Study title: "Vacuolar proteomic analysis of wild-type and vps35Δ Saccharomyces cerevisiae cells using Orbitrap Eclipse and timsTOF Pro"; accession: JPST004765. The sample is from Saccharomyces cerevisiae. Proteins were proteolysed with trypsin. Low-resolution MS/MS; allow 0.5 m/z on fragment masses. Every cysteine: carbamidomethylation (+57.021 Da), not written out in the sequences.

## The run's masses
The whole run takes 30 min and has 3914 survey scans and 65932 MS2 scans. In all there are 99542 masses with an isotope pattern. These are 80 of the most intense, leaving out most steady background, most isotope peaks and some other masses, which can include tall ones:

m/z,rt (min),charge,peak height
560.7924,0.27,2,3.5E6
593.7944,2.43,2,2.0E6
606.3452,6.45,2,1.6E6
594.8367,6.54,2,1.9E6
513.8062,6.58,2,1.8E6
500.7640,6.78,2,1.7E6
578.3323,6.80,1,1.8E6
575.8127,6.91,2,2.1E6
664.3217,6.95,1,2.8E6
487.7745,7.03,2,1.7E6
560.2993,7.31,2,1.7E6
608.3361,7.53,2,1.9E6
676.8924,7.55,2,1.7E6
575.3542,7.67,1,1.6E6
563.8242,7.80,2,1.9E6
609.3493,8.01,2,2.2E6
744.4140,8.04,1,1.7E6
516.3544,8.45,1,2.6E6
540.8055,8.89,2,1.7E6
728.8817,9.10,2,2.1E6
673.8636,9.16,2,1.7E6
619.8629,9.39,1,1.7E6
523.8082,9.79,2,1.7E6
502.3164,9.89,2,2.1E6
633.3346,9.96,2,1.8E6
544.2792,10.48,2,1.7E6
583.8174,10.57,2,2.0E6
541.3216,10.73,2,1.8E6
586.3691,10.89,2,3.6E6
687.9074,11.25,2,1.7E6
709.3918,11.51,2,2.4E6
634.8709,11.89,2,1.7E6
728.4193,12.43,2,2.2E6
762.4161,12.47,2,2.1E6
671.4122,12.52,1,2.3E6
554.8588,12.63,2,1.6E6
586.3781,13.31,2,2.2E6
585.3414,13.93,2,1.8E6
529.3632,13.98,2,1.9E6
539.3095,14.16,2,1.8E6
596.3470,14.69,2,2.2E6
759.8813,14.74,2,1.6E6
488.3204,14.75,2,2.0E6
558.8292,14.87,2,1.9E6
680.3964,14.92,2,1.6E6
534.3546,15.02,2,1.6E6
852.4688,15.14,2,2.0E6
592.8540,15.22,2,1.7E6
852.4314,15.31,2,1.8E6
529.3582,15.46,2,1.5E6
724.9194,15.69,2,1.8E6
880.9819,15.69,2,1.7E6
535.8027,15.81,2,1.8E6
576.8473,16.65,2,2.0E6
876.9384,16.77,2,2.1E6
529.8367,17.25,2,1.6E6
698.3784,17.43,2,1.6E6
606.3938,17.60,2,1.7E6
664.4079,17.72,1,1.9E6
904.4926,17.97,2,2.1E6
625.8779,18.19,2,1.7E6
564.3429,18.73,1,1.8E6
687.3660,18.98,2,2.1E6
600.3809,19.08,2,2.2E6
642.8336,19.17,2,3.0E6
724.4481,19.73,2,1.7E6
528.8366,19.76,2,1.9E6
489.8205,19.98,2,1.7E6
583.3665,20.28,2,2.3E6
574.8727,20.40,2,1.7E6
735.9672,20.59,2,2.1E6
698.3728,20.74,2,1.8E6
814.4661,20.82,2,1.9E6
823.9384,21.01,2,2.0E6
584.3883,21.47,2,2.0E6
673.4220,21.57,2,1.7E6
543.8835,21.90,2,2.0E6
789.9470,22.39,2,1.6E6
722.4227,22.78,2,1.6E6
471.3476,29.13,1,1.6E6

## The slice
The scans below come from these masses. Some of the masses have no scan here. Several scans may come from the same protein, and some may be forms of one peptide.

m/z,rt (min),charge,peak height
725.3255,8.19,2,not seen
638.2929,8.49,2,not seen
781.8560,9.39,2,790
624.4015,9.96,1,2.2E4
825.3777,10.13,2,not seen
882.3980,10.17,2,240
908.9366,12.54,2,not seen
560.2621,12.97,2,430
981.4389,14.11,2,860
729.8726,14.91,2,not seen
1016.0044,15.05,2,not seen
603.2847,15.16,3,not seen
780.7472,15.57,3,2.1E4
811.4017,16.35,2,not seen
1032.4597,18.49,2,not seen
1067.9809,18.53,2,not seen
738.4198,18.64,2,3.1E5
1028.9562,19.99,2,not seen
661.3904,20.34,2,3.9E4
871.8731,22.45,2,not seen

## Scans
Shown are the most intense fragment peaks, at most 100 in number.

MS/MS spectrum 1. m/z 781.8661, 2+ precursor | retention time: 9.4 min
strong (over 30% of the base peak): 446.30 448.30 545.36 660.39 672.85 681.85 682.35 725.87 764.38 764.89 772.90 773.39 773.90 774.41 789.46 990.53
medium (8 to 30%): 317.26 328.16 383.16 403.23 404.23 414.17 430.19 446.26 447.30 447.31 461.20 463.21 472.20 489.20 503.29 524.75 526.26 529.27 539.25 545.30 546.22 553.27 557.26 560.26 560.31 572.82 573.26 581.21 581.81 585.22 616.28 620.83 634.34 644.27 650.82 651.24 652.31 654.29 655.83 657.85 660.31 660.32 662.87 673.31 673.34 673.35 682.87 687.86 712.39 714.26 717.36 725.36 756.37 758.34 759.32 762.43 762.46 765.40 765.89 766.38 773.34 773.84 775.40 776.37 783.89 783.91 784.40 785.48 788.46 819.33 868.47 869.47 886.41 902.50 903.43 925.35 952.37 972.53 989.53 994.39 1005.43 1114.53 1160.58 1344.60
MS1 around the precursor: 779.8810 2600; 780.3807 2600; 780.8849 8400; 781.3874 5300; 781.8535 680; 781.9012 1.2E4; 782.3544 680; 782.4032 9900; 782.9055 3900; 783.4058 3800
Interpretation: LSSDGNSNQDVEIGK 0.99
Fragment matches: 317.26: y3; 446.30: y4; 545.36: y5; 660.39: y6; 788.46: y7; 902.50: y8; 989.53: y9; 1160.58: y11; 681.85: y13 2+; 403.23: b4; 557.26: b6-NH3; 644.27: b7-NH3; 758.34: b8-NH3; 886.41: b9-NH3; 772.90: precursor-H2O 2+; 447.30: y4 M+1

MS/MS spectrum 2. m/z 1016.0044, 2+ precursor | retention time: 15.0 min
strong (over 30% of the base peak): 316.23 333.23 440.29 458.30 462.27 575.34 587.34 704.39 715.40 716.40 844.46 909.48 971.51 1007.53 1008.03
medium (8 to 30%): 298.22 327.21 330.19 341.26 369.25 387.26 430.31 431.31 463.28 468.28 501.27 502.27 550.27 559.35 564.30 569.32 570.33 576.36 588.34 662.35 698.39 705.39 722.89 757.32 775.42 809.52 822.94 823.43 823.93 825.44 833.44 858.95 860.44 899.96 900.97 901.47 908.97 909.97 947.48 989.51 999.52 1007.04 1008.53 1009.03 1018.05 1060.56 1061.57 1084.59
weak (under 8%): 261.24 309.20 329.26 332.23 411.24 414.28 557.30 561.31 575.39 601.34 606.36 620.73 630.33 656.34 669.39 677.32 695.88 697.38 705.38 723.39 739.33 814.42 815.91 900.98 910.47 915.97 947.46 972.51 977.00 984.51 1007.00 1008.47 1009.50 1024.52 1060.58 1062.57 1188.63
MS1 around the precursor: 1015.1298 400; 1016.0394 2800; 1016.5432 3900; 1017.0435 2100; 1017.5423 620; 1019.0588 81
Interpretation: TLTAAEQQQLNEEIESAR 0.99
Fragment matches: 333.23: y3; 462.27: y4; 575.34: y5; 704.39: y6; 833.44: y7; 947.48: y8; 1060.56: y9; 1188.63: y10; 722.89: y12 2+; 822.94: y14 2+; 908.97: y16 2+; 316.23: b3; 387.26: b4; 458.30: b5; 587.34: b6; 715.40: b7; 971.51: b9; 1084.59: b10; 557.30: y5-H2O; 298.22: b3-H2O; 369.25: b4-H2O; 440.29: b5-H2O; 569.32: b6-H2O; 697.38: b7-H2O; 698.39: b7-NH3; 825.44: b8-H2O; 430.31: a5; 559.35: a6; 1007.04: precursor-H2O 2+; 463.28: y4 M+1; 588.34: b6 M+1; 705.38: y6 M+1; 972.51: b9 M+1

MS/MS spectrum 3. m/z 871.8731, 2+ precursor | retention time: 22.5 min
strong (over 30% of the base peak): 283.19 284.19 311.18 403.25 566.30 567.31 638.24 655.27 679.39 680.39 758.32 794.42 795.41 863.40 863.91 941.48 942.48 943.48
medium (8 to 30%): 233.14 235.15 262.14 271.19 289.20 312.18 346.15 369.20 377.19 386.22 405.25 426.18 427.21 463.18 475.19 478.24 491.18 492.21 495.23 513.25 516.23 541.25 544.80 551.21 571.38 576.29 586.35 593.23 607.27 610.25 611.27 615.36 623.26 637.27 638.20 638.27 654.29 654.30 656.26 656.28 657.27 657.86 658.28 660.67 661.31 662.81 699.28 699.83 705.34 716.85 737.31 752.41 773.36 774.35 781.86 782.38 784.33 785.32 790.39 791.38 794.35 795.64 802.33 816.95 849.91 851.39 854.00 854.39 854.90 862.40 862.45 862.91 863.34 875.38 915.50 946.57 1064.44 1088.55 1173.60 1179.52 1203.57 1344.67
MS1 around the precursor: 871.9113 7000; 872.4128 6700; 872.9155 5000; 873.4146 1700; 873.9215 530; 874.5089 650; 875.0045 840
Interpretation: YFDNDFFDLYNNR 0.99
Fragment matches: 289.20: y2; 403.25: y3; 566.30: y4; 679.39: y5; 794.42: y6; 941.48: y7; 1088.55: y8; 544.80: y8 2+; 1203.57: y9; 716.85: y11 2+; 790.39: y12 2+; 311.18: b2; 426.18: b3; 655.27: b5; 802.33: b6; 1064.44: b8; 271.19: y2-H2O; 386.22: y3-NH3; 637.27: b5-H2O; 638.24: b5-NH3; 784.33: b6-H2O; 785.32: b6-NH3; 283.19: a2; 862.91: precursor-H2O 2+; 656.26: b5 M+1; 680.39: y5 M+1; 795.41: y6 M+1; 942.48: y7 M+1

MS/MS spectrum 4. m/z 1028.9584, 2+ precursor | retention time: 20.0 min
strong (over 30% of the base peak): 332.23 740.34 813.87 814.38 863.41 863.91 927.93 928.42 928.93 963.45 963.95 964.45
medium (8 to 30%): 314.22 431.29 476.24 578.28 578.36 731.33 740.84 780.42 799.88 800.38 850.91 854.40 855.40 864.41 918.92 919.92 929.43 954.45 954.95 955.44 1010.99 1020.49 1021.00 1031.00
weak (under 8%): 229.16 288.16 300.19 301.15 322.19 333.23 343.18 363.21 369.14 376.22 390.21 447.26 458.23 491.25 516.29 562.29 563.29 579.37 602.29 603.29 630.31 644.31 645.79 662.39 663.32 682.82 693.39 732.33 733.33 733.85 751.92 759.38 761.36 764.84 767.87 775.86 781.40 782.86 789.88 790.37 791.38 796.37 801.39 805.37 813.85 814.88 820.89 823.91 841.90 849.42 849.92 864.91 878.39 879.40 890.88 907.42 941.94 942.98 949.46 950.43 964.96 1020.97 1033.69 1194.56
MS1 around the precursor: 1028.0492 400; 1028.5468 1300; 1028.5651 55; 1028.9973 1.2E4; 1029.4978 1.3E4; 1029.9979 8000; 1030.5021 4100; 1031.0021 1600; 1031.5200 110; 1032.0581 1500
Interpretation: SSVDSWSERNESDFVEAL 0.99
Fragment matches: 332.23: y3; 431.29: y4; 578.36: y5; 693.39: y6; 780.42: y7; 476.24: b5; 662.39: b6; 878.39: b8; 740.34: b13 2+; 813.87: b14 2+; 863.41: b15 2+; 927.93: b16 2+; 963.45: b17 2+; 314.22: y3-H2O; 458.23: b5-H2O; 644.31: b6-H2O; 731.33: b7-H2O; 579.37: y5 M+1; 732.33: b7-H2O M+1; 781.40: y7 M+1

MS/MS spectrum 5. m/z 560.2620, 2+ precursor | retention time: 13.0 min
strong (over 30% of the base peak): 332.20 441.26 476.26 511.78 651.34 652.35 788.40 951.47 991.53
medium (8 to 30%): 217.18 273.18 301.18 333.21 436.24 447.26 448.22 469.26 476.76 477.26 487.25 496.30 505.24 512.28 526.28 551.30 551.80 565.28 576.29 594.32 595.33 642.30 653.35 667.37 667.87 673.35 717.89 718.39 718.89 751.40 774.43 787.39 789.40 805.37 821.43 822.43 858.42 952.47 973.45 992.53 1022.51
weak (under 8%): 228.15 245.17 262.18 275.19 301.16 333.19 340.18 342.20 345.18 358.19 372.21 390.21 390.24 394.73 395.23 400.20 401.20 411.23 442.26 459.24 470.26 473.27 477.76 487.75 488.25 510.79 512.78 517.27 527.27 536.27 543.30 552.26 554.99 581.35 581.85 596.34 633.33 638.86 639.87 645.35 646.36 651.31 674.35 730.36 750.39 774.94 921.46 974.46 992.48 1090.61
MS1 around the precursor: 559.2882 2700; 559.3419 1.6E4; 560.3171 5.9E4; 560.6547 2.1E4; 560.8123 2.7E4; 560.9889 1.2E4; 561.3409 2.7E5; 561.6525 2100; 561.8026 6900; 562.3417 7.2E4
Interpretation: PAYHGFGGADK 0.99
Fragment matches: 262.18: y2; 333.21: y3; 390.24: y4; 447.26: y5; 594.32: y6; 651.34: y7; 788.40: y8; 951.47: y9; 476.26: y9 2+; 1022.51: y10; 511.78: y10 2+; 332.20: b3; 469.26: b4; 526.28: b5; 673.35: b6; 730.36: b7; 787.39: b8; 858.42: b9; 973.45: b10; 487.25: b10 2+; 245.17: y2-NH3; 372.21: y4-H2O; 576.29: y6-H2O; 633.33: y7-H2O; 441.26: a4; 645.35: a6; 551.30: precursor-H2O 2+; 470.26: b4 M+1; 527.27: b5 M+1; 595.33: y6 M+1; 652.35: y7 M+1; 674.35: b6 M+1; 789.40: y8 M+1; 952.47: y9 M+1

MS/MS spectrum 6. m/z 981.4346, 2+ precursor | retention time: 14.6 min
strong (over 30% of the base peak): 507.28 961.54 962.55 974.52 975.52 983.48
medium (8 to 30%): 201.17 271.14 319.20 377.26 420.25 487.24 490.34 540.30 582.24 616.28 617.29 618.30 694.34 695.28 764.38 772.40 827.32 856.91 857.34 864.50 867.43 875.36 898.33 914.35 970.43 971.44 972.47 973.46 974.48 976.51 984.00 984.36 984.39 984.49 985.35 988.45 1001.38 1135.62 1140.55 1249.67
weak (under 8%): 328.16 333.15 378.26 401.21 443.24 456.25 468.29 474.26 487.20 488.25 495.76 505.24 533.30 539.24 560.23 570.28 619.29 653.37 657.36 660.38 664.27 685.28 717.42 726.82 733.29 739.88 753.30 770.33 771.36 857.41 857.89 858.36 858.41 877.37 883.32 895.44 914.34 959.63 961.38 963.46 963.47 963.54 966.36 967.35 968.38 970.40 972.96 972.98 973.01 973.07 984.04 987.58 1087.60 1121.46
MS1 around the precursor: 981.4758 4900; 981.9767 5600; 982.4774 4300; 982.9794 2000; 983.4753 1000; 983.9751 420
Interpretation: SYTDDMNSSPPNYLTTR 0.90
Fragment matches: 377.26: y3; 490.34: y4; 653.37: y5; 864.50: y7; 961.54: y8; 1135.62: y10; 1249.67: y11; 582.24: b5; 827.32: b7; 914.35: b8; 1001.38: b9; 695.28: b6-H2O; 685.28: a6; 378.26: y3 M+1; 962.55: y8 M+1

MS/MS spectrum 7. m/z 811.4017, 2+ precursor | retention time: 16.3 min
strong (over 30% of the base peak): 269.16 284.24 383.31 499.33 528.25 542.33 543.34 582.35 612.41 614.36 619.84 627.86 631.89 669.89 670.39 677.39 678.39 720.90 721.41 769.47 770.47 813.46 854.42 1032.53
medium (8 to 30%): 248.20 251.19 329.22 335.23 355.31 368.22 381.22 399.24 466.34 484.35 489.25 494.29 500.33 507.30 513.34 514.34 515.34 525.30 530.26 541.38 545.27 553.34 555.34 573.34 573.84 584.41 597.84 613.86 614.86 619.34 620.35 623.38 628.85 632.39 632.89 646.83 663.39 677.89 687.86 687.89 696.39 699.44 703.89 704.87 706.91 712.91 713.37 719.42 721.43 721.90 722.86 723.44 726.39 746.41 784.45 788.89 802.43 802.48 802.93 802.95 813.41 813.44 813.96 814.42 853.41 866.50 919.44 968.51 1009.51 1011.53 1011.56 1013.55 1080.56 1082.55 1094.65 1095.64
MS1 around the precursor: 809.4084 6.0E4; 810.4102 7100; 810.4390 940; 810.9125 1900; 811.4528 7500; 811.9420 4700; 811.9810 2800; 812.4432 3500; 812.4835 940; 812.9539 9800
Interpretation: TLNNVARPDLCVSY 0.99
Fragment matches: 269.16: y2; 368.22: y3; 528.25: y4; 853.41: y7; 1009.51: y8; 1080.56: y9; 329.22: b3; 542.33: b5; 769.47: b7; 866.50: b8; 1094.65: b10; 627.86: b11 2+; 677.39: b12 2+; 720.90: b13 2+; 525.30: b5-NH3; 514.34: a5; 802.48: precursor-H2O 2+; 543.34: b5 M+1; 770.47: b7 M+1; 1095.64: b10 M+1

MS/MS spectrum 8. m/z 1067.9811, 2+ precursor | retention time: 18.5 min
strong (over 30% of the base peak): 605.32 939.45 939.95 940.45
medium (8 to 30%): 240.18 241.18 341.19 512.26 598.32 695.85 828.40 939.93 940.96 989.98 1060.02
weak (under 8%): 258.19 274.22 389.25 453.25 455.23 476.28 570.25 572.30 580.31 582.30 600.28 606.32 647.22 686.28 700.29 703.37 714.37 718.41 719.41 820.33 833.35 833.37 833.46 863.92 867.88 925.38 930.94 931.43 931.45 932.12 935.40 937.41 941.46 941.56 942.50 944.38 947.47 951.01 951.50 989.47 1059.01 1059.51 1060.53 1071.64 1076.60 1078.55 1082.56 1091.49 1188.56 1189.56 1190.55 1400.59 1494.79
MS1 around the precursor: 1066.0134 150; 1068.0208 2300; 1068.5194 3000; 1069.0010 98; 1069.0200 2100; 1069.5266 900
Interpretation: ASVPNENDDFVDNLESDVR 0.99
Fragment matches: 274.22: y2; 389.25: y3; 476.28: y4; 605.32: y5; 718.41: y6; 947.47: y8; 939.45: y16 2+; 258.19: b3; 598.32: b6; 1188.56: b11; 700.29: y6-H2O; 240.18: b3-H2O; 241.18: b3-NH3; 580.31: b6-H2O; 925.38: b9-NH3; 1400.59: b13-NH3; 570.25: a6; 1059.01: precursor-H2O 2+; 606.32: y5 M+1; 1189.56: b11 M+1

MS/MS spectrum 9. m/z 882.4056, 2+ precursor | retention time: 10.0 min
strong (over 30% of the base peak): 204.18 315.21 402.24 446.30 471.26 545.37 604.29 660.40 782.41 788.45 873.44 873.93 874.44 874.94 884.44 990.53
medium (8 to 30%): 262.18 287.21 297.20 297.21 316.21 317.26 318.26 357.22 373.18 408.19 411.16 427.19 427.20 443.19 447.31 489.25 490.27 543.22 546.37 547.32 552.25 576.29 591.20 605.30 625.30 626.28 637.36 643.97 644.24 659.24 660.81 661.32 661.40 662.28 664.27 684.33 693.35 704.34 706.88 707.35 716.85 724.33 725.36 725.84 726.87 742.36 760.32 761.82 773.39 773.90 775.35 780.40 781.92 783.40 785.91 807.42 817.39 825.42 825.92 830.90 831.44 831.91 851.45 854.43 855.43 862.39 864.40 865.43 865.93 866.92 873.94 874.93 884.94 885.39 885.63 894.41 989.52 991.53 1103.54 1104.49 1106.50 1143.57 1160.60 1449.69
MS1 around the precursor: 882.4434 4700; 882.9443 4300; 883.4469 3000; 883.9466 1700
Relative to scan 1, the neutral mass is about 201.08 Da heavier. Recurring here: that scan's y3, y4, y5, y6, y7, y9 and y11. Moved by the same mass, divided by the ion's charge: scan 1's b4 to 604.29 (b6 here), y8 to 1103.54 (y10 here), y13 2+ to 781.92 (y15 2+ here).
Interpretation: NSLSSDGNSNQDVEIGK 0.99
Fragment matches: 204.18: y2; 317.26: y3; 446.30: y4; 545.37: y5; 660.40: y6; 788.45: y7; 989.52: y9; 1103.54: y10; 1160.60: y11; 1449.69: y14; 725.36: y14 2+; 781.92: y15 2+; 825.42: y16 2+; 315.21: b3; 402.24: b4; 489.25: b5; 604.29: b6; 661.32: b7; 775.35: b8; 862.39: b9; 1104.49: b11; 1143.57: y11-NH3; 297.20: b3-H2O; 471.26: b5-H2O; 644.24: b7-NH3; 287.21: a3; 576.29: a6; 873.44: precursor-H2O 2+; 447.31: y4 M+1; 546.37: y5 M+1; 605.30: b6 M+1

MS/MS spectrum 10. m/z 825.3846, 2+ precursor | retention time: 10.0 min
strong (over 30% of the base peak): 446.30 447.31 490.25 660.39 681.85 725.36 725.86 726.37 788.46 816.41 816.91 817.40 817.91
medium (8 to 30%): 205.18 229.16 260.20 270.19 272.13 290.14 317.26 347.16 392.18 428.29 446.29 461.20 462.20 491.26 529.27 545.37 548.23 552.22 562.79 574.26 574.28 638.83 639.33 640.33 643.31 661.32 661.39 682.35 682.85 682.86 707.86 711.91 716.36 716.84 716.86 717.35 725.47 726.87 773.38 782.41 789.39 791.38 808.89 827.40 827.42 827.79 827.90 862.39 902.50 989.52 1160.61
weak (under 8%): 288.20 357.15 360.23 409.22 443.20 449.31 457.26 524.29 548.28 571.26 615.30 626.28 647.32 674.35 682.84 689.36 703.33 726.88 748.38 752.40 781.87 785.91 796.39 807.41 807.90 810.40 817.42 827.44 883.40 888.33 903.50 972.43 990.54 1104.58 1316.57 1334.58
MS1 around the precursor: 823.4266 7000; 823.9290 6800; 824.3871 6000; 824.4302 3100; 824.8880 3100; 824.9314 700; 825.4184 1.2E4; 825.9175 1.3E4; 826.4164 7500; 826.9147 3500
Against scan 1, this peptide measures about 87.04 Da heavier. Recurring here: that scan's y4, y5, y6, y7, y8, y9, y11 and y13 2+. Moved by the same mass: scan 1's b4 to 490.25 (b5 here).
Interpretation: SLSSDGNSNQDVEIGK 0.99
Fragment matches: 317.26: y3; 446.30: y4; 545.37: y5; 660.39: y6; 788.46: y7; 902.50: y8; 989.52: y9; 552.22: y10 2+; 1160.61: y11; 681.85: y13 2+; 725.36: y14 2+; 781.87: y15 2+; 288.20: b3; 490.25: b5; 661.32: b7; 748.38: b8; 862.39: b9; 428.29: y4-H2O; 270.19: b3-H2O; 357.15: b4-H2O; 529.27: b6-H2O; 643.31: b7-H2O; 1316.57: b13-NH3; 260.20: a3; 347.16: a4; 462.20: a5; 816.41: precursor-H2O 2+; 491.26: b5 M+1; 789.39: y7 M+1

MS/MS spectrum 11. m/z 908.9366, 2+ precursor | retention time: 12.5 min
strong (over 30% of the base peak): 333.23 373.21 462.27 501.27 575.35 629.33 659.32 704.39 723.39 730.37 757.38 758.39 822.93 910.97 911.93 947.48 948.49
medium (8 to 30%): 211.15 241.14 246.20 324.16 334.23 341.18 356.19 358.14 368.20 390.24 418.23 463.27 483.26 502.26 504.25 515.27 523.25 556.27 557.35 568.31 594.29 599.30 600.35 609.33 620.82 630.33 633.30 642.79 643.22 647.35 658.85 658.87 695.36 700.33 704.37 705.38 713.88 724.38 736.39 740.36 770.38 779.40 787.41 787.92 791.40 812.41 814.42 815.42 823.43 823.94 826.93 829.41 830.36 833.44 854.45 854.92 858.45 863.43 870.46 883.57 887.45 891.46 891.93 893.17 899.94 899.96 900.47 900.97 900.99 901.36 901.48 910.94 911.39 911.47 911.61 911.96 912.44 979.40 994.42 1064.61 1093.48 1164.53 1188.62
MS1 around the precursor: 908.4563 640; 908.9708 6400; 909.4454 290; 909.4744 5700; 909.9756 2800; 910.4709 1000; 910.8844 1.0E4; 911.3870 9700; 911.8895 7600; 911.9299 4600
Against scan 2, this peptide measures about 214.14 Da lighter. Shared peaks include scan 2's y3, y4, y5, y6, y7, y8, y10 and y14 2+. Shifted by that mass: scan 2's b6 to 373.21 (b4 here), b7 to 501.27 (b5 here), b9 to 757.38 (b7 here), b10 to 870.46 (b8 here).
Interpretation: TAAEQQQLNEEIESAR 0.99
Fragment matches: 246.20: y2; 333.23: y3; 462.27: y4; 575.35: y5; 704.39: y6; 833.44: y7; 947.48: y8; 1188.62: y10; 659.32: y11 2+; 787.41: y13 2+; 822.93: y14 2+; 858.45: y15 2+; 373.21: b4; 501.27: b5; 629.33: b6; 757.38: b7; 870.46: b8; 557.35: y5-H2O; 483.26: b5-H2O; 740.36: b7-NH3; 899.96: precursor-H2O 2+; 463.27: y4 M+1; 502.26: b5 M+1; 630.33: b6 M+1; 705.38: y6 M+1

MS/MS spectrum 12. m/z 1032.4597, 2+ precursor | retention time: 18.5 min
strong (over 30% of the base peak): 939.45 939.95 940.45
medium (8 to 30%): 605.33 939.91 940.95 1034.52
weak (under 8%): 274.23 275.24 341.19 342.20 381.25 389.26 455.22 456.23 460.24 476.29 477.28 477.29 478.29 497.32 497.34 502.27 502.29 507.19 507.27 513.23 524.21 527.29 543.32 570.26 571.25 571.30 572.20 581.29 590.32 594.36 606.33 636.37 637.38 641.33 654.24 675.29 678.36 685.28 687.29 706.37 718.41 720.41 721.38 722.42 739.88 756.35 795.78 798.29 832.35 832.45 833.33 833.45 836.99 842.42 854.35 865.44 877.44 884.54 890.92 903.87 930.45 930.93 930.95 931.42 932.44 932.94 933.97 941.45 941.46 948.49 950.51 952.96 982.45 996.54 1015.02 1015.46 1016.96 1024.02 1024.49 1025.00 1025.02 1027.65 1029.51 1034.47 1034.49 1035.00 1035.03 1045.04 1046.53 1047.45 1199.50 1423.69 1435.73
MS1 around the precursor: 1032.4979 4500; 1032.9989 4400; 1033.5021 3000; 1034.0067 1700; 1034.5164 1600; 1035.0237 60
Compared with scan 8, this peptide measures about 71.04 Da lighter. Shared peaks include scan 8's y2, y3, y4, y5, y6 and y16 2+. Moved by the same mass: scan 8's b6 to 527.29 (b5 here).
Interpretation: SVPNENDDFVDNLESDVR 0.99
Fragment matches: 274.23: y2; 389.26: y3; 476.29: y4; 605.33: y5; 718.41: y6; 832.45: y7; 1046.53: y9; 1423.69: y12; 890.92: y15 2+; 939.45: y16 2+; 527.29: b5; 641.33: b6; 756.35: b7; 1029.51: y9-NH3; 381.25: b4-NH3; 854.35: b8-NH3; 606.33: y5 M+1; 833.33: y7 M+1

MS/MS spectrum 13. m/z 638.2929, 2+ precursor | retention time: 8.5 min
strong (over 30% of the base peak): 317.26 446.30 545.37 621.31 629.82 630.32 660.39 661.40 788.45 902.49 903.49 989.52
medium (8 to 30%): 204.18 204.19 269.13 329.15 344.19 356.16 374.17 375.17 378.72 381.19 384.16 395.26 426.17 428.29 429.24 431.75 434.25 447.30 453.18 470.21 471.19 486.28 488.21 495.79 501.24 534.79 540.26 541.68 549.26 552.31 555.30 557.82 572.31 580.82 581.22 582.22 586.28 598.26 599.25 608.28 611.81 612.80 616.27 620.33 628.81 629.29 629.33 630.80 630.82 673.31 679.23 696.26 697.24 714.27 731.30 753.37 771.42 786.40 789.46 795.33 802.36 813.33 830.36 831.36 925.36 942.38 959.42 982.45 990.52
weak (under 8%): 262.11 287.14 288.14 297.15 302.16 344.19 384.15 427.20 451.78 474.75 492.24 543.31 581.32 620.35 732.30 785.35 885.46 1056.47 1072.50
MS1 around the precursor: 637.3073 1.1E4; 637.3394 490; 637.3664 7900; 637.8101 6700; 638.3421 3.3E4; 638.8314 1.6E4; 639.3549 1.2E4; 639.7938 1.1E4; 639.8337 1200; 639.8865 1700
Relative to scan 1, the neutral mass is about 287.15 Da lighter. The peaks in common include that scan's y3, y4, y5, y6, y7, y8 and y9.
Interpretation: DGNSNQDVEIGK 0.99
Fragment matches: 204.18: y2; 317.26: y3; 446.30: y4; 545.37: y5; 660.39: y6; 788.45: y7; 902.49: y8; 451.78: y8 2+; 989.52: y9; 552.31: y10 2+; 580.82: y11 2+; 287.14: b3; 374.17: b4; 488.21: b5; 616.27: b6; 731.30: b7; 830.36: b8; 959.42: b9; 1072.50: b10; 428.29: y4-H2O; 771.42: y7-NH3; 885.46: y8-NH3; 543.31: y10-H2O 2+; 269.13: b3-H2O; 356.16: b4-H2O; 470.21: b5-H2O; 598.26: b6-H2O; 599.25: b6-NH3; 714.27: b7-NH3; 813.33: b8-NH3; 942.38: b9-NH3; 629.29: precursor-H2O 2+; 447.30: y4 M+1; 661.40: y6 M+1; 732.30: b7 M+1; 789.46: y7 M+1; 831.36: b8 M+1; 990.52: y9 M+1

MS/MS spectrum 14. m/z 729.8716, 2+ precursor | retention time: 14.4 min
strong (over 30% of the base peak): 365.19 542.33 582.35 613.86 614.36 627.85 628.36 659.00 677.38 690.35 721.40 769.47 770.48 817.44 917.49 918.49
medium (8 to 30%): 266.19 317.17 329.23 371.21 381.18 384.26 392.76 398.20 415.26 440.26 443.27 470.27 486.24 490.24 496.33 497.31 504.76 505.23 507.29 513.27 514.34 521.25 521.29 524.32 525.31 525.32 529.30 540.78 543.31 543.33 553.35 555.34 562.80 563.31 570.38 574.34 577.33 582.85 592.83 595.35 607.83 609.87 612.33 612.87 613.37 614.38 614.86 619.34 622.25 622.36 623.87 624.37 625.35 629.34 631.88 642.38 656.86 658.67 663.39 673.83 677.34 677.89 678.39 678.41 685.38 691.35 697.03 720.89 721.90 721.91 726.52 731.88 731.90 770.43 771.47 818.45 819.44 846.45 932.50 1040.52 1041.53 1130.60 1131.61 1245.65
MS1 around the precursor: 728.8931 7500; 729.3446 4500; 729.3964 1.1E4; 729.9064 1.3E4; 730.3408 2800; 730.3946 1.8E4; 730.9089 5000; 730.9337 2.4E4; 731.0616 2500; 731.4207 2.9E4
Compared with scan 7, this peptide measures about 163.06 Da lighter. Shared peaks include that scan's b3, b5, b7, b11 2+ and b12 2+. Moved by the same mass: that scan's y4 to 365.19 (y3 here), y7 to 690.35 (y6 here), y8 to 846.45 (y7 here), y9 to 917.49 (y8 here).
Interpretation: TLNNVARPDLCVS 0.99
Fragment matches: 365.19: y3; 690.35: y6; 846.45: y7; 917.49: y8; 1130.60: y10; 329.23: b3; 443.27: b4; 542.33: b5; 613.37: b6; 769.47: b7; 627.85: b11 2+; 677.38: b12 2+; 524.32: b5-H2O; 525.31: b5-NH3; 595.35: b6-H2O; 415.26: a4; 514.34: a5; 720.89: precursor-H2O 2+; 543.31: b5 M+1; 691.35: y6 M+1; 770.43: b7 M+1; 918.49: y8 M+1; 1131.61: y10 M+1

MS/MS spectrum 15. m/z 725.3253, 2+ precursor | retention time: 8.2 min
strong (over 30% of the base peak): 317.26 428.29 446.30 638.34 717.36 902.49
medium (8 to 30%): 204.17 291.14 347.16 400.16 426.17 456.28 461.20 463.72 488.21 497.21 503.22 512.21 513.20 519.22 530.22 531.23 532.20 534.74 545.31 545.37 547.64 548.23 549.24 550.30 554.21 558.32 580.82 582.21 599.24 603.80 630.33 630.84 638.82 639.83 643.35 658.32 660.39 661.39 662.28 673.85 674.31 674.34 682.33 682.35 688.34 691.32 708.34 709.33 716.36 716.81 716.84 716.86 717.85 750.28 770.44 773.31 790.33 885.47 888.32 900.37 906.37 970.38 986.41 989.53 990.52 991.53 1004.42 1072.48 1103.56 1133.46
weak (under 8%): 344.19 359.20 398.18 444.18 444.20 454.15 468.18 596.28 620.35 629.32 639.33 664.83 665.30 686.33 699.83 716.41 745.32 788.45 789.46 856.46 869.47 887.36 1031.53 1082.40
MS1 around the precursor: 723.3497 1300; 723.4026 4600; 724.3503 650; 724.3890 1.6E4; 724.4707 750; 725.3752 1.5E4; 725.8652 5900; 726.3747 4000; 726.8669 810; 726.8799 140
Compared with scan 1, the neutral mass is about 113.08 Da lighter. Recurring here: that scan's y3, y4, y5, y6, y7, y8 and y9.
Interpretation: SSDGNSNQDVEIGK 0.99
Fragment matches: 204.17: y2; 317.26: y3; 446.30: y4; 545.37: y5; 660.39: y6; 788.45: y7; 902.49: y8; 989.53: y9; 1103.56: y10; 580.82: y11 2+; 638.34: y12 2+; 347.16: b4; 461.20: b5; 548.23: b6; 662.28: b7; 790.33: b8; 1004.42: b10; 1133.46: b11; 428.29: y4-H2O; 643.35: y6-NH3; 770.44: y7-H2O; 885.47: y8-NH3; 629.32: y12-H2O 2+; 444.20: b5-NH3; 530.22: b6-H2O; 531.23: b6-NH3; 773.31: b8-NH3; 887.36: b9-H2O; 888.32: b9-NH3; 986.41: b10-H2O; 716.36: precursor-H2O 2+; 661.39: y6 M+1; 990.52: y9 M+1

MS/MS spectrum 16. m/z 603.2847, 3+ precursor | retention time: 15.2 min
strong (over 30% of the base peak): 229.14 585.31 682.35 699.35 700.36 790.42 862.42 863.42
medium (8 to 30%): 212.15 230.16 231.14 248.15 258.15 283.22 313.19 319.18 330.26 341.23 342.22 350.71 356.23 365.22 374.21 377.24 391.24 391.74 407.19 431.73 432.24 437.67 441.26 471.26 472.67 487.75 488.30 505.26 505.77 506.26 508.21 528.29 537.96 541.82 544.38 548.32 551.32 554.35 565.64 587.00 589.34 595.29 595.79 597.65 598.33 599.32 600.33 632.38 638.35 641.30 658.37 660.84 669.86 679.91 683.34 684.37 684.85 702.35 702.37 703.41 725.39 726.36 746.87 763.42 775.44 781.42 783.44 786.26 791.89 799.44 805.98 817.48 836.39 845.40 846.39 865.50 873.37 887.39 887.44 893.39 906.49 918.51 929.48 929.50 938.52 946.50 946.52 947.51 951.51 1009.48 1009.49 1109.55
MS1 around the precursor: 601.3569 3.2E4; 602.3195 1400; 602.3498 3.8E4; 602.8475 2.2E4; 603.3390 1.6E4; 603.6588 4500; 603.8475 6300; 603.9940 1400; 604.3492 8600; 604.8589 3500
Interpretation: PMIEQTVFYNGSEHR 0.99
Fragment matches: 441.26: y3; 528.29: y4; 585.31: y5; 699.35: y6; 862.42: y7; 431.73: y7 2+; 1009.48: y8; 505.26: y8 2+; 790.42: y13 2+; 229.14: b2; 342.22: b3; 471.26: b4; 799.44: b7; 946.52: b8; 1109.55: b9; 817.48: b14 2+; 682.35: b6-H2O or y6-NH3; 863.42: y7 M+1; 947.51: b8 M+1

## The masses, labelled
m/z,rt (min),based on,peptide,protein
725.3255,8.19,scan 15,SSDGNSNQDVEIGK,VTC3
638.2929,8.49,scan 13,DGNSNQDVEIGK,VTC3
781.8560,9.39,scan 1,LSSDGNSNQDVEIGK,VTC3
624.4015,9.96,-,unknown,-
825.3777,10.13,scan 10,SLSSDGNSNQDVEIGK,VTC3
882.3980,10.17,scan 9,NSLSSDGNSNQDVEIGK,VTC3
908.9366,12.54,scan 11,TAAEQQQLNEEIESAR,RXT2
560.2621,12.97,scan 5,PAYHGFGGADK,TOS1
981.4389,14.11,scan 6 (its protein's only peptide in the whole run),SYTDDMNSSPPNYLTTR,YER187Wp-like protein (A6ZRE3) (rests on one peptide)
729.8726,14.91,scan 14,TLNNVARPDLCVS,YPR063C
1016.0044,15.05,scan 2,TLTAAEQQQLNEEIESAR,RXT2
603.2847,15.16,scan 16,PMIEQTVFYNGSEHR,RXT2
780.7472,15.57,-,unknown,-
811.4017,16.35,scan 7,TLNNVARPDLCVSY,YPR063C
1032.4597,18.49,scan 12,SVPNENDDFVDNLESDVR,VTC3
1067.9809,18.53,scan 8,ASVPNENDDFVDNLESDVR,VTC3
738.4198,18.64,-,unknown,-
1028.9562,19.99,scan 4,SSVDSWSERNESDFVEAL,VTC3
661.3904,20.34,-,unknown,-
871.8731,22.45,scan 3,YFDNDFFDLYNNR,VTC3

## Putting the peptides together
- Scans 1, 3, 4, 8, 9, 10, 12, 13 and 15: 9 peptides of Vacuolar transporter chaperone 3 complex subunit 3 (VTC3, Q02725). These scans cover residues 39-56, 234-252, 266-282 and 300-312 of its 835 residues.
- Scans 2, 11 and 16: 3 peptides of Transcriptional regulatory protein RXT2 (RXT2, P38255). These scans cover residues 85-99 and 315-332 of its 430 residues.
- Scans 7 and 14: 2 peptides of Uncharacterized protein YPR063C (YPR063C, Q12160). These scans cover residues 2-15 of its 140 residues.